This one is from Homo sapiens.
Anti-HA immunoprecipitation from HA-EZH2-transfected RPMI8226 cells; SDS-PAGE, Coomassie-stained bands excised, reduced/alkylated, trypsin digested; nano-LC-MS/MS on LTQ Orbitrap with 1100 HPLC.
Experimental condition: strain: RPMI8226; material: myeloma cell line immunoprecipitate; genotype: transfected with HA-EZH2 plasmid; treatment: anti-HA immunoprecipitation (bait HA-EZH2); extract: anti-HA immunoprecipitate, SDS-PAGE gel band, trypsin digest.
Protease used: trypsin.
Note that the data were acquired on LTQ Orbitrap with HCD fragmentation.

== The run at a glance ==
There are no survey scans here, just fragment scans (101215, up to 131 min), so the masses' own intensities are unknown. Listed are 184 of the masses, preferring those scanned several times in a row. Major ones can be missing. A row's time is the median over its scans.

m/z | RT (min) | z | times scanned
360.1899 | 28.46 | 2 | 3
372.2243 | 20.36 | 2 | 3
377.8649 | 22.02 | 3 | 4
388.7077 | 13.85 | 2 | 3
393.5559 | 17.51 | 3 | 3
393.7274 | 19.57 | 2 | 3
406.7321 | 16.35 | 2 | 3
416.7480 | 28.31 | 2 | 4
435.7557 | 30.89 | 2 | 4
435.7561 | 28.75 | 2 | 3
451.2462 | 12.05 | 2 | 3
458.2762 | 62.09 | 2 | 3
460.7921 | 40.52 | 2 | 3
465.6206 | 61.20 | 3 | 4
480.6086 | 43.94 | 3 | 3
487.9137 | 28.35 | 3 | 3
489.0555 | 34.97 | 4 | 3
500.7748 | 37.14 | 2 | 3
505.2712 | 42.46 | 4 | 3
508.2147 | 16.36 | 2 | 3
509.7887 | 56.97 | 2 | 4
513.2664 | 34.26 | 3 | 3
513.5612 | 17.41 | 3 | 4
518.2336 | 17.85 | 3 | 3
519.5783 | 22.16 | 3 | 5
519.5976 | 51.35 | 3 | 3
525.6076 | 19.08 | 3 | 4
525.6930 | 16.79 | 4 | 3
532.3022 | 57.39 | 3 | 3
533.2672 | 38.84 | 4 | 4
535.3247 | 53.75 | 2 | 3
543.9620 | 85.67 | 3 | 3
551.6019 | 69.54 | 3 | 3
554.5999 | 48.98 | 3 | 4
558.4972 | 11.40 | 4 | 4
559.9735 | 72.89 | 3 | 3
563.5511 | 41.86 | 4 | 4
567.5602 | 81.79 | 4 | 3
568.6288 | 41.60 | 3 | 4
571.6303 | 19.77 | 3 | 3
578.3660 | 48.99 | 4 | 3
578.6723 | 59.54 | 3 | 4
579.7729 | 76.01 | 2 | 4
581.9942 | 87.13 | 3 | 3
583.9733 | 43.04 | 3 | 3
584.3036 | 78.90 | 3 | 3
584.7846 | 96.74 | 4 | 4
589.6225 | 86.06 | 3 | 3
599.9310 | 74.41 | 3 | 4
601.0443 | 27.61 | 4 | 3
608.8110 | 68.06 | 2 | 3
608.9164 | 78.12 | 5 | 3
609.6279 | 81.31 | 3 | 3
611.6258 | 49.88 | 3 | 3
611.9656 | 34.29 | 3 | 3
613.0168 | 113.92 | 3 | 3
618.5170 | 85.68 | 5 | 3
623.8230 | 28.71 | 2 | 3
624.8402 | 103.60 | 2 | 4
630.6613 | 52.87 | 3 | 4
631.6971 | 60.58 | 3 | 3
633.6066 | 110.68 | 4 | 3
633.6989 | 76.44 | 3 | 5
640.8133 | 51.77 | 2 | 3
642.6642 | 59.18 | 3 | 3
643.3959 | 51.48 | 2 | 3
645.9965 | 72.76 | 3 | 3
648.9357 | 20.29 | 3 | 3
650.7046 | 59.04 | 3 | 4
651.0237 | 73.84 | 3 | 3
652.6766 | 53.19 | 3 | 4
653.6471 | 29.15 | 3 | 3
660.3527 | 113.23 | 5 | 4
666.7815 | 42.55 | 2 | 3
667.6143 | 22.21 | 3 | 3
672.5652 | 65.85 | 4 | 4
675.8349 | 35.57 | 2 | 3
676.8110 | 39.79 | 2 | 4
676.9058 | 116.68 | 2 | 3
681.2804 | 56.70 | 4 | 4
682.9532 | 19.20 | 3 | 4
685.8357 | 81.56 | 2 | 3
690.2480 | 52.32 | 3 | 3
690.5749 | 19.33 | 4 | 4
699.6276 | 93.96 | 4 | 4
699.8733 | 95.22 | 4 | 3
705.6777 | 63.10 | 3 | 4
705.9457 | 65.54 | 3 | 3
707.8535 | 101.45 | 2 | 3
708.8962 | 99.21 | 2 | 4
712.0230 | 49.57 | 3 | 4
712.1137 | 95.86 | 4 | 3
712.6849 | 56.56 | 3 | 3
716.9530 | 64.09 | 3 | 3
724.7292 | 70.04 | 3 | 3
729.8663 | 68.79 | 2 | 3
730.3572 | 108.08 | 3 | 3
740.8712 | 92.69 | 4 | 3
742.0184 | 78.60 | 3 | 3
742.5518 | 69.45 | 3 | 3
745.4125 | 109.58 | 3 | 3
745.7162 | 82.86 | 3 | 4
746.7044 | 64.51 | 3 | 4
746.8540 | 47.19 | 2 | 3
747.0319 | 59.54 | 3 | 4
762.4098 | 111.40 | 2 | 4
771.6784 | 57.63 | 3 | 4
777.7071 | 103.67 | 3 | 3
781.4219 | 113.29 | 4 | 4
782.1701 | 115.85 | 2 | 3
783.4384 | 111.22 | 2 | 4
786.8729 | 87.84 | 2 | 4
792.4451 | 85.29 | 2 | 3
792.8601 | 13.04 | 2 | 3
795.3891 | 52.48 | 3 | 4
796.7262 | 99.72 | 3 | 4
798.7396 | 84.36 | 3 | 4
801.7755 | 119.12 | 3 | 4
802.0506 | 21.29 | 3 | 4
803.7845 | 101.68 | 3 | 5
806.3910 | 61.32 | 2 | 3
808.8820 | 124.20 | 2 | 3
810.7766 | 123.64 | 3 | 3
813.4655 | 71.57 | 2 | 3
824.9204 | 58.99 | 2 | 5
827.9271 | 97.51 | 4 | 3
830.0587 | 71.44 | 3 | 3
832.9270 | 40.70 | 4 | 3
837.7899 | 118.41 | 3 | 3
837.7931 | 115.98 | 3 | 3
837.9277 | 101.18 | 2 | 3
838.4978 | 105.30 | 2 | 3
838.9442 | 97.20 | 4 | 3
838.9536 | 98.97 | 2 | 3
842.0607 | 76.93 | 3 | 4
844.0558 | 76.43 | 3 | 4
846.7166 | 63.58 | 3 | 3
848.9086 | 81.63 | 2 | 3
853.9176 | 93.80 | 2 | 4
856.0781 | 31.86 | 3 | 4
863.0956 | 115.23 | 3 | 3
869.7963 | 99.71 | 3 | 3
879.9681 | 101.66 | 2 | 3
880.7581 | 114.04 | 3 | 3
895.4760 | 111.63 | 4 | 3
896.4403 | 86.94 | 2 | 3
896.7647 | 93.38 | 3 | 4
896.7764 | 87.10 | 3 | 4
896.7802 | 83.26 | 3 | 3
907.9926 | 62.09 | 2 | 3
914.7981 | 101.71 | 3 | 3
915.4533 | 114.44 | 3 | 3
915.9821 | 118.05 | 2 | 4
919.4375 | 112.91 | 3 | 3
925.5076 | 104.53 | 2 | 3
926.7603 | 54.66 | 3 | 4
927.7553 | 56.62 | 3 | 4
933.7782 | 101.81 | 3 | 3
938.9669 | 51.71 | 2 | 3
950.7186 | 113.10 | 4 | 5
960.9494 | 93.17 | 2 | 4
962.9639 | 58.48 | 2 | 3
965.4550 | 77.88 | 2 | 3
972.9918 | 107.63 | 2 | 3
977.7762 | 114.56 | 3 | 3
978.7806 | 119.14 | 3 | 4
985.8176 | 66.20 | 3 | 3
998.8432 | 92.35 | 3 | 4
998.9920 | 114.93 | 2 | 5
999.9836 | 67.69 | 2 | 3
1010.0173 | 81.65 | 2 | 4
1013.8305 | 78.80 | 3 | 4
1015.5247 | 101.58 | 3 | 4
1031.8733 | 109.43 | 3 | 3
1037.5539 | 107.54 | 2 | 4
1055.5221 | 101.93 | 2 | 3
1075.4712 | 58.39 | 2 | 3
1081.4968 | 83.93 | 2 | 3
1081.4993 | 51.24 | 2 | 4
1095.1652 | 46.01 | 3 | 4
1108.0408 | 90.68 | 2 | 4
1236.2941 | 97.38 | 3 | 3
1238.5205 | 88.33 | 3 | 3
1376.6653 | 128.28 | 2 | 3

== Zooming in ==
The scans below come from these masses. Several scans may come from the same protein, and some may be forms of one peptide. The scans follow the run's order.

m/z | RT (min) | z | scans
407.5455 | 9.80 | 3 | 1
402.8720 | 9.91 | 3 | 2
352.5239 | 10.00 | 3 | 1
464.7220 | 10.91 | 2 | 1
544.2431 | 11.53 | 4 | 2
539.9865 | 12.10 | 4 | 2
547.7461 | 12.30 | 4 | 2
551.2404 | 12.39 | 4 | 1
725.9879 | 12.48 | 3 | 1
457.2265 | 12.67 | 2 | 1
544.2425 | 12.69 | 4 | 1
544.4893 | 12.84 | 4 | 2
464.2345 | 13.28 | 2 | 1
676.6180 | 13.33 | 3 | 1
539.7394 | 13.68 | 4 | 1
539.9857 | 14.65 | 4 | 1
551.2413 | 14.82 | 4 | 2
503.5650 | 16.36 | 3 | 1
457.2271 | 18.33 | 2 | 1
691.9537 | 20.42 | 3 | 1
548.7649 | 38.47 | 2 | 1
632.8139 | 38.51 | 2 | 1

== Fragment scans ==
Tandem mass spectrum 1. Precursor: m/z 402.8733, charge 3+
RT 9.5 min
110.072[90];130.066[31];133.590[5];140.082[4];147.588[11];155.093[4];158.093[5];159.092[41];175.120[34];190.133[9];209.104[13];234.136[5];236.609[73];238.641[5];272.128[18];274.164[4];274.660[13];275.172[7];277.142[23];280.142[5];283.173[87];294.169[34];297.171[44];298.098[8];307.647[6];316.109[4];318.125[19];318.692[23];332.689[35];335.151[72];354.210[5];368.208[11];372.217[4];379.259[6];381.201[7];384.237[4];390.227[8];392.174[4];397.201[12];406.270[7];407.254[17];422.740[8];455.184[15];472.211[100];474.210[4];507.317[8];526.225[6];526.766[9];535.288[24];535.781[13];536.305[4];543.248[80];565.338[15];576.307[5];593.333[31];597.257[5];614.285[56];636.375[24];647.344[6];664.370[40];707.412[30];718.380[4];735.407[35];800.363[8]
Proposed peptide: HRLWAAHC(+57.02)R
Est. probability: 99%
Source protein: Histone-lysine N-methyltransferase EZH2 (EZH2, Q15910) (or a close relative)
Annotation: 175.120 y1, 335.151 y2, 472.211 y3, 236.609 y3(2+), 543.248 y4, 272.128 y4(2+), 614.285 y5, 307.647 y5(2+), 800.363 y6, 294.169 b2, 147.588 b2(2+), 407.254 b3, 593.333 b4, 297.171 b4(2+), 664.370 b5, 332.689 b5(2+), 735.407 b6, 368.208 b6(2+), 158.093 y1-NH3, 318.125 y2-NH3, 455.184 y3-NH3, 526.225 y4-NH3, 597.257 y5-NH3, 392.174 y6-NH3(2+), 526.766 y8-NH3(2+), 277.142 b2-NH3, 390.227 b3-NH3, 576.307 b4-NH3, 647.344 b5-NH3, 718.380 b6-NH3, 379.259 a3, 565.338 a4, 636.375 a5, 707.412 a6, 397.201 parent-NH3(3+), 209.104 int AH, 280.142 int AAH, 298.098 int HC(+57.02), 110.072 imm(H), 159.092 imm(W)

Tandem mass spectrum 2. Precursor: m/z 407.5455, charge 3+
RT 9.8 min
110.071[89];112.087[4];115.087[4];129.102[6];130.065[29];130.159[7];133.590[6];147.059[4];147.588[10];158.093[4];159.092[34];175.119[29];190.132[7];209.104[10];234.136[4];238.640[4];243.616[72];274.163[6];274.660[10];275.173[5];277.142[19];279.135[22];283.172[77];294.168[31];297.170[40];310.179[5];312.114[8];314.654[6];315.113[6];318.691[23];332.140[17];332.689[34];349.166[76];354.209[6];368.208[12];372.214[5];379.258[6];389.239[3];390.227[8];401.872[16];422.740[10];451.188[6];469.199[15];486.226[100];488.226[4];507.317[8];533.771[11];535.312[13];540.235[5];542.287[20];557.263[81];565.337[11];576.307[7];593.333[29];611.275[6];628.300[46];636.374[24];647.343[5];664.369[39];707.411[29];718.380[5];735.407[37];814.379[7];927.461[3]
Compared with scan 1, the neutral mass is about 14.02 Da heavier. Recurring here: scan 1's b2(2+), b4, b4(2+), b5, b5(2+), b6, b6(2+) and y1. Shifted by that mass, divided by the ion's charge: that scan's y2 to 349.166, y3 to 486.226, y3(2+) to 243.616, y4 to 557.263, y4(2+) to 279.135.
Proposed peptide: HRLWAAHC(+71.04)R
Est. probability: 90%
Source protein: Histone-lysine N-methyltransferase EZH2 (EZH2, Q15910) (or a close relative)
Annotation: 175.119 y1, 349.166 y2, 486.226 y3, 243.616 y3(2+), 557.263 y4, 279.135 y4(2+), 628.300 y5, 314.654 y5(2+), 814.379 y6, 927.461 y7, 542.287 y8(2+), 294.168 b2, 147.588 b2(2+), 593.333 b4, 297.170 b4(2+), 664.369 b5, 332.689 b5(2+), 735.407 b6, 368.208 b6(2+), 158.093 y1-NH3, 332.140 y2-NH3, 469.199 y3-NH3, 540.235 y4-NH3, 611.275 y5-NH3, 533.771 y8-NH3(2+), 277.142 b2-NH3, 389.239 b3-H2O, 390.227 b3-NH3, 576.307 b4-NH3, 647.343 b5-NH3, 718.380 b6-NH3, 379.258 a3, 565.337 a4, 636.374 a5, 707.411 a6, 401.872 parent-NH3(3+), 209.104 int AH, 312.114 int HC(+71.04), 110.071 imm(H), 112.087 imm(R-NH3), 159.092 imm(W)

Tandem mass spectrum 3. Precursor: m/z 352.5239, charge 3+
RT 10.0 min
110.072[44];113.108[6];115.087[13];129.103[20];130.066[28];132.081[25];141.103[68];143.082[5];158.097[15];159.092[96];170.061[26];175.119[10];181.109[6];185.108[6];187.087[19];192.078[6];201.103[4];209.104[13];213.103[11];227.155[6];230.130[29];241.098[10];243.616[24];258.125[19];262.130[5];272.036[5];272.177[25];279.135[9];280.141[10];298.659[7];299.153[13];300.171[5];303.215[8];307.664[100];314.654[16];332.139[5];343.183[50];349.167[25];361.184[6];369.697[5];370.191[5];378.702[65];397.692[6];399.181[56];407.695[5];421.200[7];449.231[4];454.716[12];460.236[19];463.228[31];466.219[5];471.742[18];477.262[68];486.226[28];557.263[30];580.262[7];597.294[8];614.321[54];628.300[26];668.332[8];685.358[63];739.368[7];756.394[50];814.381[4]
Proposed peptide: LWAAHC(+71.04)RK
Est. probability: 90%
Source protein: Histone-lysine N-methyltransferase EZH2 (EZH2, Q15910) (or a close relative)
Annotation: 303.215 y2, 477.262 y3, 614.321 y4, 307.664 y4(2+), 685.358 y5, 343.183 y5(2+), 756.394 y6, 378.702 y6(2+), 471.742 y7(2+), 300.171 b2, 129.103 y1-H2O, 460.236 y3-NH3, 597.294 y4-NH3, 299.153 y4-NH3(2+), 668.332 y5-NH3, 739.368 y6-NH3, 370.191 y6-NH3(2+), 463.228 y7-NH3(2+), 272.177 a2, 115.087 int AA-CO, 143.082 int AA, 181.109 int AH-CO, 209.104 int AH, 230.130 int WA-CO, 258.125 int WA, 280.141 int AAH, 466.219 int WAAH, 110.072 imm(H), 159.092 imm(W)

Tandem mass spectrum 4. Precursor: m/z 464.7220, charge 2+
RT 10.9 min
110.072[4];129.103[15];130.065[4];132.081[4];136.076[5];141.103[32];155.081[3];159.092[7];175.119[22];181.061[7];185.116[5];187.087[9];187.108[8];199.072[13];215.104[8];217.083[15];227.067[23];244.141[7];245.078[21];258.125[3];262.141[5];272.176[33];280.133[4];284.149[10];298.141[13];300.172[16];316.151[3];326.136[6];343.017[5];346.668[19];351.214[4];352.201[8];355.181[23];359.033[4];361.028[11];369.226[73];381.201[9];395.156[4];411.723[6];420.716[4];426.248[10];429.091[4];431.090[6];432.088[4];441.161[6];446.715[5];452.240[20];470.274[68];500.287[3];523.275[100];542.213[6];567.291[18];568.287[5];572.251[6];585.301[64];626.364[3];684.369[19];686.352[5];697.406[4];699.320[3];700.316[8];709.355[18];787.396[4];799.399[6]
Proposed peptide: EDVDTPPR
Est. probability: 99%
Source protein: Histone-lysine N-methyltransferase EZH2 (EZH2, Q15910)
Annotation: 175.119 y1, 272.176 y2, 369.226 y3, 470.274 y4, 585.301 y5, 684.369 y6, 799.399 y7, 245.078 b2, 351.214 y3-H2O, 352.201 y3-NH3, 567.291 y5-H2O, 284.149 y5-H2O(2+), 227.067 b2-H2O, 326.136 b3-H2O, 441.161 b4-H2O, 542.213 b5-H2O, 217.083 a2, 316.151 a3, 187.108 int DV-CO, 215.104 int DV

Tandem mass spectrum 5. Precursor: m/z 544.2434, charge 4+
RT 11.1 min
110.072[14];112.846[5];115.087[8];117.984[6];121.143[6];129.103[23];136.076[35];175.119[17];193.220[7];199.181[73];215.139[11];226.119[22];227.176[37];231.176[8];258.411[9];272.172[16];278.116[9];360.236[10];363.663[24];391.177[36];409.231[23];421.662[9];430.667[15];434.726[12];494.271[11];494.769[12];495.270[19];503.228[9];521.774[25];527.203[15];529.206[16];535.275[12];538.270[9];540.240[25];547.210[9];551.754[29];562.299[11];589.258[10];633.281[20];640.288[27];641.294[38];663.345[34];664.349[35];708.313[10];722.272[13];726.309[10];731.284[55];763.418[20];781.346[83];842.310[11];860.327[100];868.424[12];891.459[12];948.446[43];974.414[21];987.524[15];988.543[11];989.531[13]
Proposed peptide: KDGSSNHVYNYQPC(+57.02)DHPR
Est. probability: 90%
Source protein: Histone-lysine N-methyltransferase EZH2 (EZH2, Q15910)
Annotation: 175.119 y1, 272.172 y2, 409.231 y3, 781.346 y6, 391.177 y6(2+), 589.258 b6, 726.309 b7, 363.663 b7(2+), 551.754 b10(2+), 633.281 b11(2+), 226.119 b2-H2O, 708.313 b7-H2O, 503.228 int NYQP, 110.072 imm(H), 136.076 imm(Y)
Apparently also in the isolation window: M(+15.99)HNQIPQVTSDGKR, charge 3, m/z 542.94; its peaks: 360.236 y3, 527.203 b4, 562.299 y5, 640.288 b5, 663.345 y6, 987.524 y9

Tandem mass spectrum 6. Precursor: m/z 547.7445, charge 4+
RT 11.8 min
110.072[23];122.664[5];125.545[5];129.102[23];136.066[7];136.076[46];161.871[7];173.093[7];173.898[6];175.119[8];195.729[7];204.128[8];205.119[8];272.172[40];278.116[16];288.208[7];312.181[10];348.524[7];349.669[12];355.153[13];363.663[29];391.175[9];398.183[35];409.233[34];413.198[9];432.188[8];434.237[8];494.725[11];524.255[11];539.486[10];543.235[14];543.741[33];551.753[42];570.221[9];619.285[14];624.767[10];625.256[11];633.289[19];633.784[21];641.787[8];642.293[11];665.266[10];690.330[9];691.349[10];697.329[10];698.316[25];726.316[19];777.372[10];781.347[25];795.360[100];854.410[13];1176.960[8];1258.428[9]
Against scan 5, the neutral mass is about 14.00 Da heavier. Shared peaks include that scan's b7, b7(2+), b10(2+), b11(2+), y1, y2 and y3. Moved by the same mass, divided by the ion's charge: scan 5's y6 to 795.360, y6(2+) to 398.183.
Proposed peptide: KDGSSNHVYNYQPC(+71.04)DHPR
Est. probability: 75%
Source protein: Histone-lysine N-methyltransferase EZH2 (EZH2, Q15910), if the peptide is right
Annotation: 175.119 y1, 272.172 y2, 409.233 y3, 205.119 y3(2+), 524.255 y4, 698.316 y5, 795.360 y6, 398.183 y6(2+), 543.741 y8(2+), 726.316 b7, 363.663 b7(2+), 413.198 b8(2+), 494.725 b9(2+), 551.753 b10(2+), 633.289 b11(2+), 355.153 b7-NH3(2+), 624.767 b11-NH3(2+), 278.116 int YN, 110.072 imm(H), 136.076 imm(Y)

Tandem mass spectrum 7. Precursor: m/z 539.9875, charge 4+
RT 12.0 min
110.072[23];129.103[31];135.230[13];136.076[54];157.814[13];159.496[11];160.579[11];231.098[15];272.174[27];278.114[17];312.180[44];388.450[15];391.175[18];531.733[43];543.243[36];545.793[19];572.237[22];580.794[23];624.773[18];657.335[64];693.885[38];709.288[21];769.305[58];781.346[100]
Proposed peptide: KDGSSN(-17.03)HVYNYQPC(+57.02)DHPR
Est. probability: 25%
Other candidates: KDGSSNHVYN(-17.03)YQPC(+57.02)DHPR (prob. 10%)
Source protein: Histone-lysine N-methyltransferase EZH2 (EZH2, Q15910), if the peptide is right
Annotation (top candidate): 272.174 y2, 781.346 y6, 391.175 y6(2+), 572.237 b6, 709.288 b7, 543.243 b10(2+), 624.773 b11(2+), 278.114 int YN, 110.072 imm(H), 136.076 imm(Y)

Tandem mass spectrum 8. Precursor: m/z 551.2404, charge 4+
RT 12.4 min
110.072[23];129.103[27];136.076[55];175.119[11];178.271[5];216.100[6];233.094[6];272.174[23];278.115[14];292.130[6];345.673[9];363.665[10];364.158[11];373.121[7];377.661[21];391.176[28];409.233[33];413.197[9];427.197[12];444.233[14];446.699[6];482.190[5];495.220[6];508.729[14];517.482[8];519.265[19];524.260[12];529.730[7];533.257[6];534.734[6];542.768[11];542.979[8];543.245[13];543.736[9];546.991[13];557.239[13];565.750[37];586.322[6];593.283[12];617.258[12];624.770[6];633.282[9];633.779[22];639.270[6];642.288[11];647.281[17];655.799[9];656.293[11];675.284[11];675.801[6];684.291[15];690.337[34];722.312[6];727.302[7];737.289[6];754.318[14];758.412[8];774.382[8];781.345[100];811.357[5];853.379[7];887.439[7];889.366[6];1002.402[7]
Proposed peptide: KDGS(+27.99)SNHVYNYQPC(+57.02)DHPR
Est. probability: 40%
Other candidates: KDGSS(+27.99)NHVYNYQPC(+57.02)DHPR (prob. 40%); (+27.99)-KDGSSNHVYNYQPC(+57.02)DHPR (prob. 5%)
Source protein: Histone-lysine N-methyltransferase EZH2 (EZH2, Q15910)
Annotation (top candidate): 175.119 y1, 272.174 y2, 409.233 y3, 524.260 y4, 684.291 y5, 781.345 y6, 391.176 y6(2+), 675.284 y10(2+), 617.258 b6, 754.318 b7, 377.661 b7(2+), 853.379 b8, 427.197 b8(2+), 508.729 b9(2+), 565.750 b10(2+), 647.281 b11(2+), 737.289 b7-NH3, 557.239 b10-NH3(2+), 546.991 parent-NH3(4+), 278.115 int YN, 292.130 int YQ, 373.121 int PC(+57.02)D, 110.072 imm(H), 136.076 imm(Y)

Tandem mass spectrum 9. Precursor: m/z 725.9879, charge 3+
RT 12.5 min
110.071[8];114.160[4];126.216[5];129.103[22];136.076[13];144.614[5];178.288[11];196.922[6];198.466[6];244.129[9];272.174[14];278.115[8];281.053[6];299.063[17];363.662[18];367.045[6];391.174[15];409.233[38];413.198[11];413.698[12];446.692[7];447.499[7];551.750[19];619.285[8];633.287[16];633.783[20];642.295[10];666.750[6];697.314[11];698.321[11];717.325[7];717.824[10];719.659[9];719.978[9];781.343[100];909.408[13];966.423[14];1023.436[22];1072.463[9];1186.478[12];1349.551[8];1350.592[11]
Proposed peptide: KDGSSNHVYNYQPC(+57.02)DHPR selected as M+2
Est. probability: 99%
Source protein: Histone-lysine N-methyltransferase EZH2 (EZH2, Q15910)
Annotation: 272.174 y2, 409.233 y3, 781.343 y6, 391.174 y6(2+), 909.408 y7, 1072.463 y8, 1349.551 y10, 1023.436 y17(2+), 244.129 b2, 363.662 b7(2+), 413.198 b8(2+), 551.750 b10(2+), 633.287 b11(2+), 697.314 b12(2+), 446.692 y7-NH3(2+), 719.659 parent-NH3(3+), 278.115 int YN, 110.071 imm(H), 136.076 imm(Y), 413.698 b8(2+) 13C, 633.783 b11(2+) 13C

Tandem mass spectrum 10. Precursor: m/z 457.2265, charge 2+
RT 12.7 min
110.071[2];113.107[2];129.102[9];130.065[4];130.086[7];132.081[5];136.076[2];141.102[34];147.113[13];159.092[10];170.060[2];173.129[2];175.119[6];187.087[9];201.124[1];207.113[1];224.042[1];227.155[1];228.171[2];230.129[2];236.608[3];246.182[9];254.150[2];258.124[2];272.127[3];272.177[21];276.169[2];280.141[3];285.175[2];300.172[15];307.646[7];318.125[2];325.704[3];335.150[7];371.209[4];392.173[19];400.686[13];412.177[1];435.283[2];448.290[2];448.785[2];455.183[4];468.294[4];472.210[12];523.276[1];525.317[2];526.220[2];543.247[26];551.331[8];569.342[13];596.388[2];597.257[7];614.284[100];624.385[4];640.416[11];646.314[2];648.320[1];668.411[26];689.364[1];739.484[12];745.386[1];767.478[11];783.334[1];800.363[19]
Compared with scan 1, the neutral mass is about 293.16 Da lighter. The peaks in common include scan 1's y1, y2, y3, y4, y4(2+), y5, y5(2+) and y6. Moved by the same mass: that scan's b4 to 300.172 (b2 here), b5 to 371.209 (b3 here).
Proposed peptide: LWAAHC(+57.02)R
Est. probability: 99%
Source protein: Histone-lysine N-methyltransferase EZH2 (EZH2, Q15910) (or a close relative)
Annotation: 175.119 y1, 335.150 y2, 472.210 y3, 543.247 y4, 272.127 y4(2+), 614.284 y5, 307.646 y5(2+), 800.363 y6, 400.686 y6(2+), 300.172 b2, 371.209 b3, 318.125 y2-NH3, 455.183 y3-NH3, 526.220 y4-NH3, 597.257 y5-NH3, 783.334 y6-NH3, 392.173 y6-NH3(2+), 272.177 a2, 230.129 int WA-CO, 258.124 int WA, 280.141 int AAH, 110.071 imm(H), 159.092 imm(W)

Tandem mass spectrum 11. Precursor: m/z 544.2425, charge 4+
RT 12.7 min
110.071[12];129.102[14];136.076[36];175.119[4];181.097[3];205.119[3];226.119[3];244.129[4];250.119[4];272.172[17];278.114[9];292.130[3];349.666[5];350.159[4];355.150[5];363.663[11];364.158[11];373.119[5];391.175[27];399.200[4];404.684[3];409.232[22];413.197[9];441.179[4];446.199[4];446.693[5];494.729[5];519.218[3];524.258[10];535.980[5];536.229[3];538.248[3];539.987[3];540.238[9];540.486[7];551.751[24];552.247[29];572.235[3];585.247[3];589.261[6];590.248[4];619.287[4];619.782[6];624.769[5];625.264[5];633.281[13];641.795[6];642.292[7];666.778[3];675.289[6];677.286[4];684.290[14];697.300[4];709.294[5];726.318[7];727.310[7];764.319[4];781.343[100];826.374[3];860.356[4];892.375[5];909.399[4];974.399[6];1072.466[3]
Same precursor as scan 5, but 2 min later. The peaks in common include that scan's b7(2+), b10(2+), b11(2+), y1, y2, y3, y6 and y6(2+).
Proposed peptide: KDGSSNHVYNYQPC(+57.02)DHPR
Est. probability: 99%
Source protein: Histone-lysine N-methyltransferase EZH2 (EZH2, Q15910)
Annotation: 175.119 y1, 272.172 y2, 409.232 y3, 205.119 y3(2+), 524.258 y4, 684.290 y5, 781.343 y6, 391.175 y6(2+), 909.399 y7, 1072.466 y8, 675.289 y10(2+), 244.129 b2, 589.261 b6, 726.318 b7, 363.663 b7(2+), 413.197 b8(2+), 494.729 b9(2+), 551.751 b10(2+), 633.281 b11(2+), 764.319 y6-NH3, 892.375 y7-NH3, 446.199 y7-H2O(2+), 446.693 y7-NH3(2+), 585.247 y9-NH3(2+), 666.778 y10-NH3(2+), 226.119 b2-H2O, 572.235 b6-NH3, 709.294 b7-NH3, 355.150 b7-NH3(2+), 404.684 b8-NH3(2+), 624.769 b11-NH3(2+), 539.987 parent-NH3(4+), 250.119 int YN-CO, 278.114 int YN, 292.130 int YQ, 373.119 int PC(+57.02)D, 441.179 int YNY, 110.071 imm(H), 136.076 imm(Y), 552.247 b10(2+) 13C

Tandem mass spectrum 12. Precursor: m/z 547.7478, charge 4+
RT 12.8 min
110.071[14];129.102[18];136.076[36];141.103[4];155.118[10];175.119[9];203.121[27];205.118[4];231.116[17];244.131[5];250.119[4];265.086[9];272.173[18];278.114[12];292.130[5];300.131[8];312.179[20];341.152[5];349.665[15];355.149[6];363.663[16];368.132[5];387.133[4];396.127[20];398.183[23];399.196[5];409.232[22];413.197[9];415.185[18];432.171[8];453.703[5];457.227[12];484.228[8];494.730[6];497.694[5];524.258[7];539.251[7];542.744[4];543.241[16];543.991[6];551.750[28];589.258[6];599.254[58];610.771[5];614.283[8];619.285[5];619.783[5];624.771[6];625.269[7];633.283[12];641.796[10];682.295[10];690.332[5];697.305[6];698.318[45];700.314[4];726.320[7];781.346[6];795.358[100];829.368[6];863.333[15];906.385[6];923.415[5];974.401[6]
Compared with scan 5, this peptide measures about 14.02 Da heavier. Recurring here: scan 5's b6, b7, b7(2+), b10(2+), b11(2+), y1, y2 and y3. Shifted by that mass, divided by the ion's charge: scan 5's y6 to 795.358, y6(2+) to 398.183.
Proposed peptide: KDGSSNHVYNYQPC(+71.04)DHPR
Est. probability: 75%
Source protein: Histone-lysine N-methyltransferase EZH2 (EZH2, Q15910), if the peptide is right
Annotation: 175.119 y1, 272.173 y2, 409.232 y3, 205.118 y3(2+), 524.258 y4, 795.358 y6, 398.183 y6(2+), 923.415 y7, 682.295 y10(2+), 244.131 b2, 589.258 b6, 726.320 b7, 363.663 b7(2+), 413.197 b8(2+), 494.730 b9(2+), 551.750 b10(2+), 633.283 b11(2+), 697.305 b12(2+), 906.385 y7-NH3, 453.703 y7-NH3(2+), 355.149 b7-NH3(2+), 542.744 b10-H2O(2+), 624.771 b11-NH3(2+), 698.318 a7, 543.241 parent-H2O(4+), 250.119 int YN-CO, 278.114 int YN, 292.130 int YQ, 387.133 int PC(+71.04)D, 110.071 imm(H), 136.076 imm(Y), 625.269 b11-NH3(2+) 13C

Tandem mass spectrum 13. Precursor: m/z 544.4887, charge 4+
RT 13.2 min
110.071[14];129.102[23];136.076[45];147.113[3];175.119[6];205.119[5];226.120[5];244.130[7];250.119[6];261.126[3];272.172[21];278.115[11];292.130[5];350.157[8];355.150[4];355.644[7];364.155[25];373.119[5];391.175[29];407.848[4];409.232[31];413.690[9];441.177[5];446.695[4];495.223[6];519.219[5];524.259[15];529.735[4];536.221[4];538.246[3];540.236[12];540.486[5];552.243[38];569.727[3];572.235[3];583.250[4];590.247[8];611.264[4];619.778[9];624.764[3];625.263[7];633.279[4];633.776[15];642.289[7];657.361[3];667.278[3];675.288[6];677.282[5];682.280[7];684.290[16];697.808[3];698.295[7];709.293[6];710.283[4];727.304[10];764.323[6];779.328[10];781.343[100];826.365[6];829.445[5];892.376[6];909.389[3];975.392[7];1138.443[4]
Relative to scan 5, the neutral mass is about 0.98 Da heavier. The peaks in common include scan 5's y1, y2, y3, y6 and y6(2+). Moved by the same mass, divided by the ion's charge: scan 5's b6 to 590.247, b7 to 727.304, b7(2+) to 364.155, b10(2+) to 552.243, b11(2+) to 633.776.
Proposed peptide: KDGSSN(+0.98)HVYNYQPC(+57.02)DHPR
Est. probability: 95%
Source protein: Histone-lysine N-methyltransferase EZH2 (EZH2, Q15910)
Annotation: 175.119 y1, 272.172 y2, 409.232 y3, 205.119 y3(2+), 524.259 y4, 684.290 y5, 781.343 y6, 391.175 y6(2+), 675.288 y10(2+), 244.130 b2, 590.247 b6, 727.304 b7, 364.155 b7(2+), 826.365 b8, 413.690 b8(2+), 495.223 b9(2+), 552.243 b10(2+), 633.776 b11(2+), 697.808 b12(2+), 764.323 y6-NH3, 892.376 y7-NH3, 446.695 y7-NH3(2+), 226.120 b2-H2O, 572.235 b6-H2O, 709.293 b7-H2O, 710.283 b7-NH3, 355.150 b7-H2O(2+), 355.644 b7-NH3(2+), 624.764 b11-H2O(2+), 625.263 b11-NH3(2+), 540.236 parent-NH3(4+), 250.119 int YN-CO, 278.115 int YN, 292.130 int YQ, 373.119 int PC(+57.02)D, 441.177 int YNY, 110.071 imm(H), 136.076 imm(Y), 540.486 parent-NH3(4+) 13C

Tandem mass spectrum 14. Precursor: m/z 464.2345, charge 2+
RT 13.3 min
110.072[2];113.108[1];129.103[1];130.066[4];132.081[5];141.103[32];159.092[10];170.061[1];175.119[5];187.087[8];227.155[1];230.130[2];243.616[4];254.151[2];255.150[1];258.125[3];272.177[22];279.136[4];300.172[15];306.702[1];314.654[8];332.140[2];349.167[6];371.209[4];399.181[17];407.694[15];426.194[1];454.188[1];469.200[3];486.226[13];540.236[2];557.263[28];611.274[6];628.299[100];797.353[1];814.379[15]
Against scan 10, the neutral mass is about 14.02 Da heavier. The peaks in common include scan 10's b2, b3 and y1. Moved by the same mass, divided by the ion's charge: scan 10's y2 to 349.167, y3 to 486.226, y4 to 557.263, y4(2+) to 279.136, y5 to 628.299.
Proposed peptide: LWAAHC(+71.04)R
Est. probability: 90%
Source protein: Histone-lysine N-methyltransferase EZH2 (EZH2, Q15910) (or a close relative)
Annotation: 175.119 y1, 349.167 y2, 486.226 y3, 557.263 y4, 279.136 y4(2+), 628.299 y5, 314.654 y5(2+), 814.379 y6, 407.694 y6(2+), 300.172 b2, 371.209 b3, 332.140 y2-NH3, 469.200 y3-NH3, 540.236 y4-NH3, 611.274 y5-NH3, 797.353 y6-NH3, 399.181 y6-NH3(2+), 272.177 a2, 230.130 int WA-CO, 258.125 int WA, 454.188 int AAHC(+71.04), 110.072 imm(H), 159.092 imm(W)

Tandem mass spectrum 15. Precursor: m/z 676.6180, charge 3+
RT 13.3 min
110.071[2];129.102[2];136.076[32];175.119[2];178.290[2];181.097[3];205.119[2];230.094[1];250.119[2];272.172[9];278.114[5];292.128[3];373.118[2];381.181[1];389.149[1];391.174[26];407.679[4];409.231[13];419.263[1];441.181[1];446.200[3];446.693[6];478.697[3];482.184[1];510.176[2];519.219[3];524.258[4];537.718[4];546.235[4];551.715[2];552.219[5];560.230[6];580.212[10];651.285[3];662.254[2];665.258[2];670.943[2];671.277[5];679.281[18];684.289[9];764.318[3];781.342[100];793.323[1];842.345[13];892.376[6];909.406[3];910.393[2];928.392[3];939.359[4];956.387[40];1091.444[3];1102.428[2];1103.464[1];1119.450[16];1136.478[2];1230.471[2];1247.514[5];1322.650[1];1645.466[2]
Proposed peptide: DGS(-18.01)SNHVYNYQPC(+57.02)DHPR
Est. probability: 35%
Other candidates: DGSS(-18.01)NHVYNYQPC(+57.02)DHPR (prob. 35%); D(-18.01)GSSNHVYNYQPC(+57.02)DHPR (prob. 15%)
Source protein: Histone-lysine N-methyltransferase EZH2 (EZH2, Q15910)
Annotation (top candidate): 175.119 y1, 272.172 y2, 409.231 y3, 205.119 y3(2+), 524.258 y4, 684.289 y5, 781.342 y6, 391.174 y6(2+), 909.406 y7, 928.392 y15(2+), 580.212 b6, 679.281 b7, 842.345 b8, 956.387 b9, 478.697 b9(2+), 1119.450 b10, 560.230 b10(2+), 1247.514 b11, 764.318 y6-NH3, 892.376 y7-NH3, 446.200 y7-H2O(2+), 446.693 y7-NH3(2+), 662.254 b7-NH3, 939.359 b9-NH3, 1102.428 b10-NH3, 551.715 b10-NH3(2+), 552.219 a6, 651.285 a7, 670.943 parent-NH3(3+), 250.119 int YN-CO, 278.114 int YN, 292.128 int YQ, 373.118 int PC(+57.02)D, 441.181 int YNY, 510.176 int PC(+57.02)DH, 110.071 imm(H), 136.076 imm(Y), 671.277 parent-NH3(3+) 13C

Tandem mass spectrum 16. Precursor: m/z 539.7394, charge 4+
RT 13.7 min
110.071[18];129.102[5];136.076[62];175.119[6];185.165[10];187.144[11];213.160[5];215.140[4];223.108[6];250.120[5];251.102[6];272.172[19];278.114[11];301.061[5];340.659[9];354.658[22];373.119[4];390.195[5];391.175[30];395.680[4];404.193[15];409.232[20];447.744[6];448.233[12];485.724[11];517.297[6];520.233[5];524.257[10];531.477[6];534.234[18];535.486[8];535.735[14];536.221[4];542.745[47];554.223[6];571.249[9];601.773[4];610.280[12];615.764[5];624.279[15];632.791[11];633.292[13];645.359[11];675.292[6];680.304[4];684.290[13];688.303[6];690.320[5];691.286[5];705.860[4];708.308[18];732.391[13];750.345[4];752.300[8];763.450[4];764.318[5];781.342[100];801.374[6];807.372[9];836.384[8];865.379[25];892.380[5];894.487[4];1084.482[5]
Proposed peptide: KD(-18.01)GSSNHVYNYQPC(+57.02)DHPR
Est. probability: 35%
Other candidates: KDGS(-18.01)SNHVYNYQPC(+57.02)DHPR (prob. 25%); KDGSS(-18.01)NHVYNYQPC(+57.02)DHPR (prob. 25%)
Source protein: Histone-lysine N-methyltransferase EZH2 (EZH2, Q15910)
Annotation (top candidate): 175.119 y1, 272.172 y2, 409.232 y3, 524.257 y4, 684.290 y5, 781.342 y6, 391.175 y6(2+), 675.292 y10(2+), 571.249 b6, 708.308 b7, 354.658 b7(2+), 807.372 b8, 404.193 b8(2+), 485.724 b9(2+), 1084.482 b10, 542.745 b10(2+), 624.279 b11(2+), 688.303 b12(2+), 764.318 y6-NH3, 892.380 y7-NH3, 554.223 b6-NH3, 691.286 b7-NH3, 395.680 b8-NH3(2+), 534.234 b10-NH3(2+), 615.764 b11-NH3(2+), 535.486 parent-NH3(4+), 250.120 int YN-CO, 278.114 int YN, 373.119 int PC(+57.02)D, 110.071 imm(H), 136.076 imm(Y), 535.735 parent-NH3(4+) 13C

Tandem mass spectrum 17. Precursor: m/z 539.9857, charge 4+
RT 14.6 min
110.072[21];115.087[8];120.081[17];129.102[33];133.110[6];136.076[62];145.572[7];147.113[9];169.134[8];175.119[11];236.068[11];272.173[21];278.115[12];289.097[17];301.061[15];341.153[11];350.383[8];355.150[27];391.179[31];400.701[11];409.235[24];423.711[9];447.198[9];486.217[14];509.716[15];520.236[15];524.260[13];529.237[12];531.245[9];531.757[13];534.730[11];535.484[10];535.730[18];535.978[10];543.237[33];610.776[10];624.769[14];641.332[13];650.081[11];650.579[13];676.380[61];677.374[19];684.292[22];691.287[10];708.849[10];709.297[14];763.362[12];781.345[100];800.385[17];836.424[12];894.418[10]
Against scan 11, the neutral mass is about 17.03 Da lighter. Shared peaks include scan 11's y1, y2, y3, y4, y5, y6 and y6(2+). Shifted by that mass, divided by the ion's charge: scan 11's b7 to 709.297, b7(2+) to 355.150, b9(2+) to 486.217, b10(2+) to 543.237, b11(2+) to 624.769.
Proposed peptide: KDGSSN(-17.03)HVYNYQPC(+57.02)DHPR
Est. probability: 65%
Source protein: Histone-lysine N-methyltransferase EZH2 (EZH2, Q15910), if the peptide is right
Annotation: 175.119 y1, 272.173 y2, 409.235 y3, 524.260 y4, 684.292 y5, 781.345 y6, 391.179 y6(2+), 529.237 y12(3+), 709.297 b7, 355.150 b7(2+), 486.217 b9(2+), 543.237 b10(2+), 624.769 b11(2+), 691.287 b7-H2O, 534.730 b10-NH3(2+), 535.484 parent-H2O(4+), 535.730 parent-NH3(4+), 278.115 int YN, 110.072 imm(H), 136.076 imm(Y), 535.978 parent-NH3(4+) 13C

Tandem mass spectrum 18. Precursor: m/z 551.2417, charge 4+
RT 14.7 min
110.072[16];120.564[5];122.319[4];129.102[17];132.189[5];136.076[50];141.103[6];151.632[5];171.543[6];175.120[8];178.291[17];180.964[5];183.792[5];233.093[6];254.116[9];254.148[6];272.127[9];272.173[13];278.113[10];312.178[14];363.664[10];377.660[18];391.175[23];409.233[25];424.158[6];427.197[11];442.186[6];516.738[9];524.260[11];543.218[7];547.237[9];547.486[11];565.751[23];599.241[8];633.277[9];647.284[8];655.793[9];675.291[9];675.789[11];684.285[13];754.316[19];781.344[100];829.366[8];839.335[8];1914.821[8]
Proposed peptide: (+27.99)-KDGSSNHVYNYQPC(+57.02)DHPR
Est. probability: 45%
Other candidates: KDGS(+27.99)SNHVYNYQPC(+57.02)DHPR (prob. 15%); KDGSS(+27.99)NHVYNYQPC(+57.02)DHPR (prob. 15%)
Source protein: Histone-lysine N-methyltransferase EZH2 (EZH2, Q15910), if the peptide is right
Annotation (top candidate): 175.120 y1, 272.173 y2, 409.233 y3, 524.260 y4, 684.285 y5, 781.344 y6, 391.175 y6(2+), 675.291 y10(2+), 272.127 b2, 754.316 b7, 377.660 b7(2+), 427.197 b8(2+), 565.751 b10(2+), 647.284 b11(2+), 254.116 b2-H2O, 599.241 b6-H2O, 129.102 a1, 278.113 int YN, 110.072 imm(H), 136.076 imm(Y), 675.789 y10(2+) 13C

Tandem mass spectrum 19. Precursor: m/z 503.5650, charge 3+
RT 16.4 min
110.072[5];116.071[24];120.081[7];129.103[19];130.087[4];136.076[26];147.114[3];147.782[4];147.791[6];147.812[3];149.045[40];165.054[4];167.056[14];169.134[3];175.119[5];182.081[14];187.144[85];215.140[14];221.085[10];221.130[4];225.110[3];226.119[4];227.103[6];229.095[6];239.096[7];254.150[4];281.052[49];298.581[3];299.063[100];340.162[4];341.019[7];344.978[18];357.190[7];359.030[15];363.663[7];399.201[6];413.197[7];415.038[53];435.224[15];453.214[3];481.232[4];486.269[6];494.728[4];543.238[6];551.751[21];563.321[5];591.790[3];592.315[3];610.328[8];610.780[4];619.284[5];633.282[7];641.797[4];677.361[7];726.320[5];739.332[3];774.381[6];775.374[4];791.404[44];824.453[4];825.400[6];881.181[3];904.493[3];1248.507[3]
Relative to scan 11, this peptide measures about 665.27 Da lighter. Shared peaks include that scan's b7, b7(2+), b8(2+), b9(2+), b10(2+) and b11(2+). Moved by the same mass: that scan's y6 to 116.071 (y1 here).
Proposed peptide: KDGSSNHVYNYQP
Est. probability: 85%
Source protein: Histone-lysine N-methyltransferase EZH2 (EZH2, Q15910)
Annotation: 116.071 y1, 726.320 b7, 363.663 b7(2+), 413.197 b8(2+), 494.728 b9(2+), 551.751 b10(2+), 633.282 b11(2+), 226.119 b2-H2O, 227.103 b2-NH3, 543.238 b10-NH3(2+), 110.072 imm(H), 136.076 imm(Y)

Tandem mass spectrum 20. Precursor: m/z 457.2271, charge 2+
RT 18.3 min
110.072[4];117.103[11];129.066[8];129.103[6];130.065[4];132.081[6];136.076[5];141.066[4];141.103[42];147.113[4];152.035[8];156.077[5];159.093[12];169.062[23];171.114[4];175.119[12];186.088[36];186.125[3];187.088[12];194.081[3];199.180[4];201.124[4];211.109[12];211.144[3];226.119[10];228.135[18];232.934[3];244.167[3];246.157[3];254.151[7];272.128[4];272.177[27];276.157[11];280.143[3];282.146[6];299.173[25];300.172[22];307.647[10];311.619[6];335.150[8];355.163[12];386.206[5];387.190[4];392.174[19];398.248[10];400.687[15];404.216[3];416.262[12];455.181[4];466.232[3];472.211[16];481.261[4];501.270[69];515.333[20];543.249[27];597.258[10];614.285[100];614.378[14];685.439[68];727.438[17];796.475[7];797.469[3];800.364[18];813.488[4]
The same precursor as scan 10, but 6 min later. The peaks in common include that scan's y2, y3, y4, y4(2+), y5, y5(2+), y6 and y6(2+).
Proposed peptide: LWAAHC(+57.02)R
Est. probability: 99%
Source protein: Histone-lysine N-methyltransferase EZH2 (EZH2, Q15910) (or a close relative)
Annotation: 175.119 y1, 335.150 y2, 472.211 y3, 543.249 y4, 272.128 y4(2+), 614.285 y5, 307.647 y5(2+), 800.364 y6, 400.687 y6(2+), 300.172 b2, 455.181 y3-NH3, 597.258 y5-NH3, 392.174 y6-NH3(2+), 272.177 a2, 280.143 int AAH, 110.072 imm(H), 159.093 imm(W)
Apparently also in the isolation window: GQLLPQEK, charge 2, m/z 456.76; its peaks: 147.113 y1, 186.088 b2, 276.157 y2, 299.173 b3, 404.216 y3, 501.270 y4, 727.438 y6

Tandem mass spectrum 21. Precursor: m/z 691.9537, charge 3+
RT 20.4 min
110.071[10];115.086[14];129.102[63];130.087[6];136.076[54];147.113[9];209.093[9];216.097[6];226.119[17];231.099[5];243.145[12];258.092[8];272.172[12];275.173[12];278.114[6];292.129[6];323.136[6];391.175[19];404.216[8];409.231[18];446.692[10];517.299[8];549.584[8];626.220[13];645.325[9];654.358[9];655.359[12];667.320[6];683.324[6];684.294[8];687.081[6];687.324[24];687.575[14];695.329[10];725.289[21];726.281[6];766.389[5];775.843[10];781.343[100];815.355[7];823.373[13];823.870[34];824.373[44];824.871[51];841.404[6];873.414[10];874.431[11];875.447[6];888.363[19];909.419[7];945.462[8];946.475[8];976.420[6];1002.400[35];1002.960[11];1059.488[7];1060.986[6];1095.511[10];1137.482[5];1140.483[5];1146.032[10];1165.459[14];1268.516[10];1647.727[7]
Proposed peptide: DGSS(+27.99)NHVYNYQPC(+57.02)DHPR
Est. probability: 35%
Other candidates: DGS(+27.99)SNHVYNYQPC(+57.02)DHPR (prob. 35%); (+27.99)-DGSSNHVYNYQPC(+57.02)DHPR (prob. 15%)
Source protein: Histone-lysine N-methyltransferase EZH2 (EZH2, Q15910)
Annotation (top candidate): 272.172 y2, 409.231 y3, 684.294 y5, 781.343 y6, 391.175 y6(2+), 626.220 b6, 725.289 b7, 888.363 b8, 1002.400 b9, 1165.459 b10, 446.692 y7-NH3(2+), 110.071 imm(H), 136.076 imm(Y)

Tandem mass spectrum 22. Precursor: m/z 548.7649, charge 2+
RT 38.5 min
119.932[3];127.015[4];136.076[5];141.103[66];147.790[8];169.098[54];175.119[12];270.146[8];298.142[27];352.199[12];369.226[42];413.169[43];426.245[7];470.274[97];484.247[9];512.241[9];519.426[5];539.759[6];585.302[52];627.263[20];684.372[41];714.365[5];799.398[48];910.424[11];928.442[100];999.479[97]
Relative to scan 4, the neutral mass is about 168.09 Da heavier. Shared peaks include that scan's y1, y3, y4, y5, y6 and y7. Moved by the same mass: scan 4's b2 to 413.169 (b4 here).
Proposed peptide: PAEDVDTPPR
Est. probability: 99%
Source protein: Histone-lysine N-methyltransferase EZH2 (EZH2, Q15910)
Annotation: 175.119 y1, 369.226 y3, 470.274 y4, 585.302 y5, 684.372 y6, 799.398 y7, 928.442 y8, 999.479 y9, 169.098 b2, 298.142 b3, 413.169 b4, 512.241 b5, 627.263 b6, 352.199 y3-NH3, 910.424 y8-H2O, 141.103 a2, 270.146 a3

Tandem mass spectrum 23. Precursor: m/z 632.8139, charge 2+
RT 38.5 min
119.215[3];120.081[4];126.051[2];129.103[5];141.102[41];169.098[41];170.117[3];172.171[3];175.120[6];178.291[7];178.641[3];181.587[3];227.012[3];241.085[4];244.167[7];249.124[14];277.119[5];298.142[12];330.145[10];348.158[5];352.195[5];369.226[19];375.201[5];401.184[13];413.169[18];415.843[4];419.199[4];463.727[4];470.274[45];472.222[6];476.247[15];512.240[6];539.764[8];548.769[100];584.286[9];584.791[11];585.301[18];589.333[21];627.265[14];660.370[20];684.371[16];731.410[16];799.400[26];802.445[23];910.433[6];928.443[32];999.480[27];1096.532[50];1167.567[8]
Compared with scan 22, this peptide measures about 168.10 Da heavier. Recurring here: scan 22's y1, y3, y4, y5, y6, y7, y8 and y9.
Proposed peptide: PAPAEDVDTPPR
Est. probability: 99%
Source protein: Histone-lysine N-methyltransferase EZH2 (EZH2, Q15910)
Annotation: 175.120 y1, 369.226 y3, 470.274 y4, 585.301 y5, 684.371 y6, 799.400 y7, 928.443 y8, 999.480 y9, 1096.532 y10, 548.769 y10(2+), 1167.567 y11, 584.286 y11(2+), 169.098 b2, 352.195 y3-NH3, 910.433 y8-H2O, 539.764 y10-H2O(2+), 141.102 a2, 298.142 int PAE, 413.169 int PAED, 512.240 int PAEDV, 627.265 int PAEDVD, 584.791 y11(2+) 13C

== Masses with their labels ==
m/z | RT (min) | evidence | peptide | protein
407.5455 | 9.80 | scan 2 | HRLWAAHC(+71.04)R | EZH2 (or a close relative)
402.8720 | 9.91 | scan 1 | HRLWAAHC(+57.02)R | EZH2 (or a close relative)
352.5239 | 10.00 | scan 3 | LWAAHC(+71.04)RK | EZH2 (or a close relative)
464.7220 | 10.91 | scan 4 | EDVDTPPR | EZH2
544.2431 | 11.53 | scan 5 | KDGSSNHVYNYQPC(+57.02)DHPR | EZH2
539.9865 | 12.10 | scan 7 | KDGSSN(-17.03)HVYNYQPC(+57.02)DHPR (only a guess) | EZH2, if the peptide is right
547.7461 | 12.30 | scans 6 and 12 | KDGSSNHVYNYQPC(+71.04)DHPR (uncertain) | EZH2, if the peptide is right
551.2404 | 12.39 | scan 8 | KDGS(+27.99)SNHVYNYQPC(+57.02)DHPR (site uncertain) | EZH2
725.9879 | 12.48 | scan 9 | KDGSSNHVYNYQPC(+57.02)DHPR selected as M+2 | EZH2
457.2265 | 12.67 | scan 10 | LWAAHC(+57.02)R | EZH2 (or a close relative)
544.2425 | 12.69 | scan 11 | KDGSSNHVYNYQPC(+57.02)DHPR | EZH2
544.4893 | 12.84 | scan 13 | KDGSSN(+0.98)HVYNYQPC(+57.02)DHPR | EZH2
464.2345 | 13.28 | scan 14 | LWAAHC(+71.04)R | EZH2 (or a close relative)
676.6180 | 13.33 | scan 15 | DGS(-18.01)SNHVYNYQPC(+57.02)DHPR (site uncertain) | EZH2
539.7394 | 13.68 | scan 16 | KD(-18.01)GSSNHVYNYQPC(+57.02)DHPR (site uncertain) | EZH2
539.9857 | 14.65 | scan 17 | KDGSSN(-17.03)HVYNYQPC(+57.02)DHPR (uncertain) | EZH2, if the peptide is right
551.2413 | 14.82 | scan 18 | (+27.99)-KDGSSNHVYNYQPC(+57.02)DHPR (only a guess) | EZH2, if the peptide is right
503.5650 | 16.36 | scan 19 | KDGSSNHVYNYQP | EZH2
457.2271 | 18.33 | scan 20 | LWAAHC(+57.02)R | EZH2 (or a close relative)
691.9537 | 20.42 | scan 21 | DGSS(+27.99)NHVYNYQPC(+57.02)DHPR (site uncertain) | EZH2
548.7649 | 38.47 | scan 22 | PAEDVDTPPR | EZH2
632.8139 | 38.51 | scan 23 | PAPAEDVDTPPR | EZH2

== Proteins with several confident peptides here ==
- Scans 1, 2, 3, 4, 5, 8, 9, 10, 11, 13, 14, 15, 16, 19, 20, 21, 22 and 23: 9 peptides of Histone-lysine N-methyltransferase EZH2 (EZH2, Q15910). These scans cover residues 479-490, 496-505 and 510-527 of its 746 residues. 3 of the peptides could also come from a close relative. Scans 6, 7, 12, 17 and 18 may belong here too.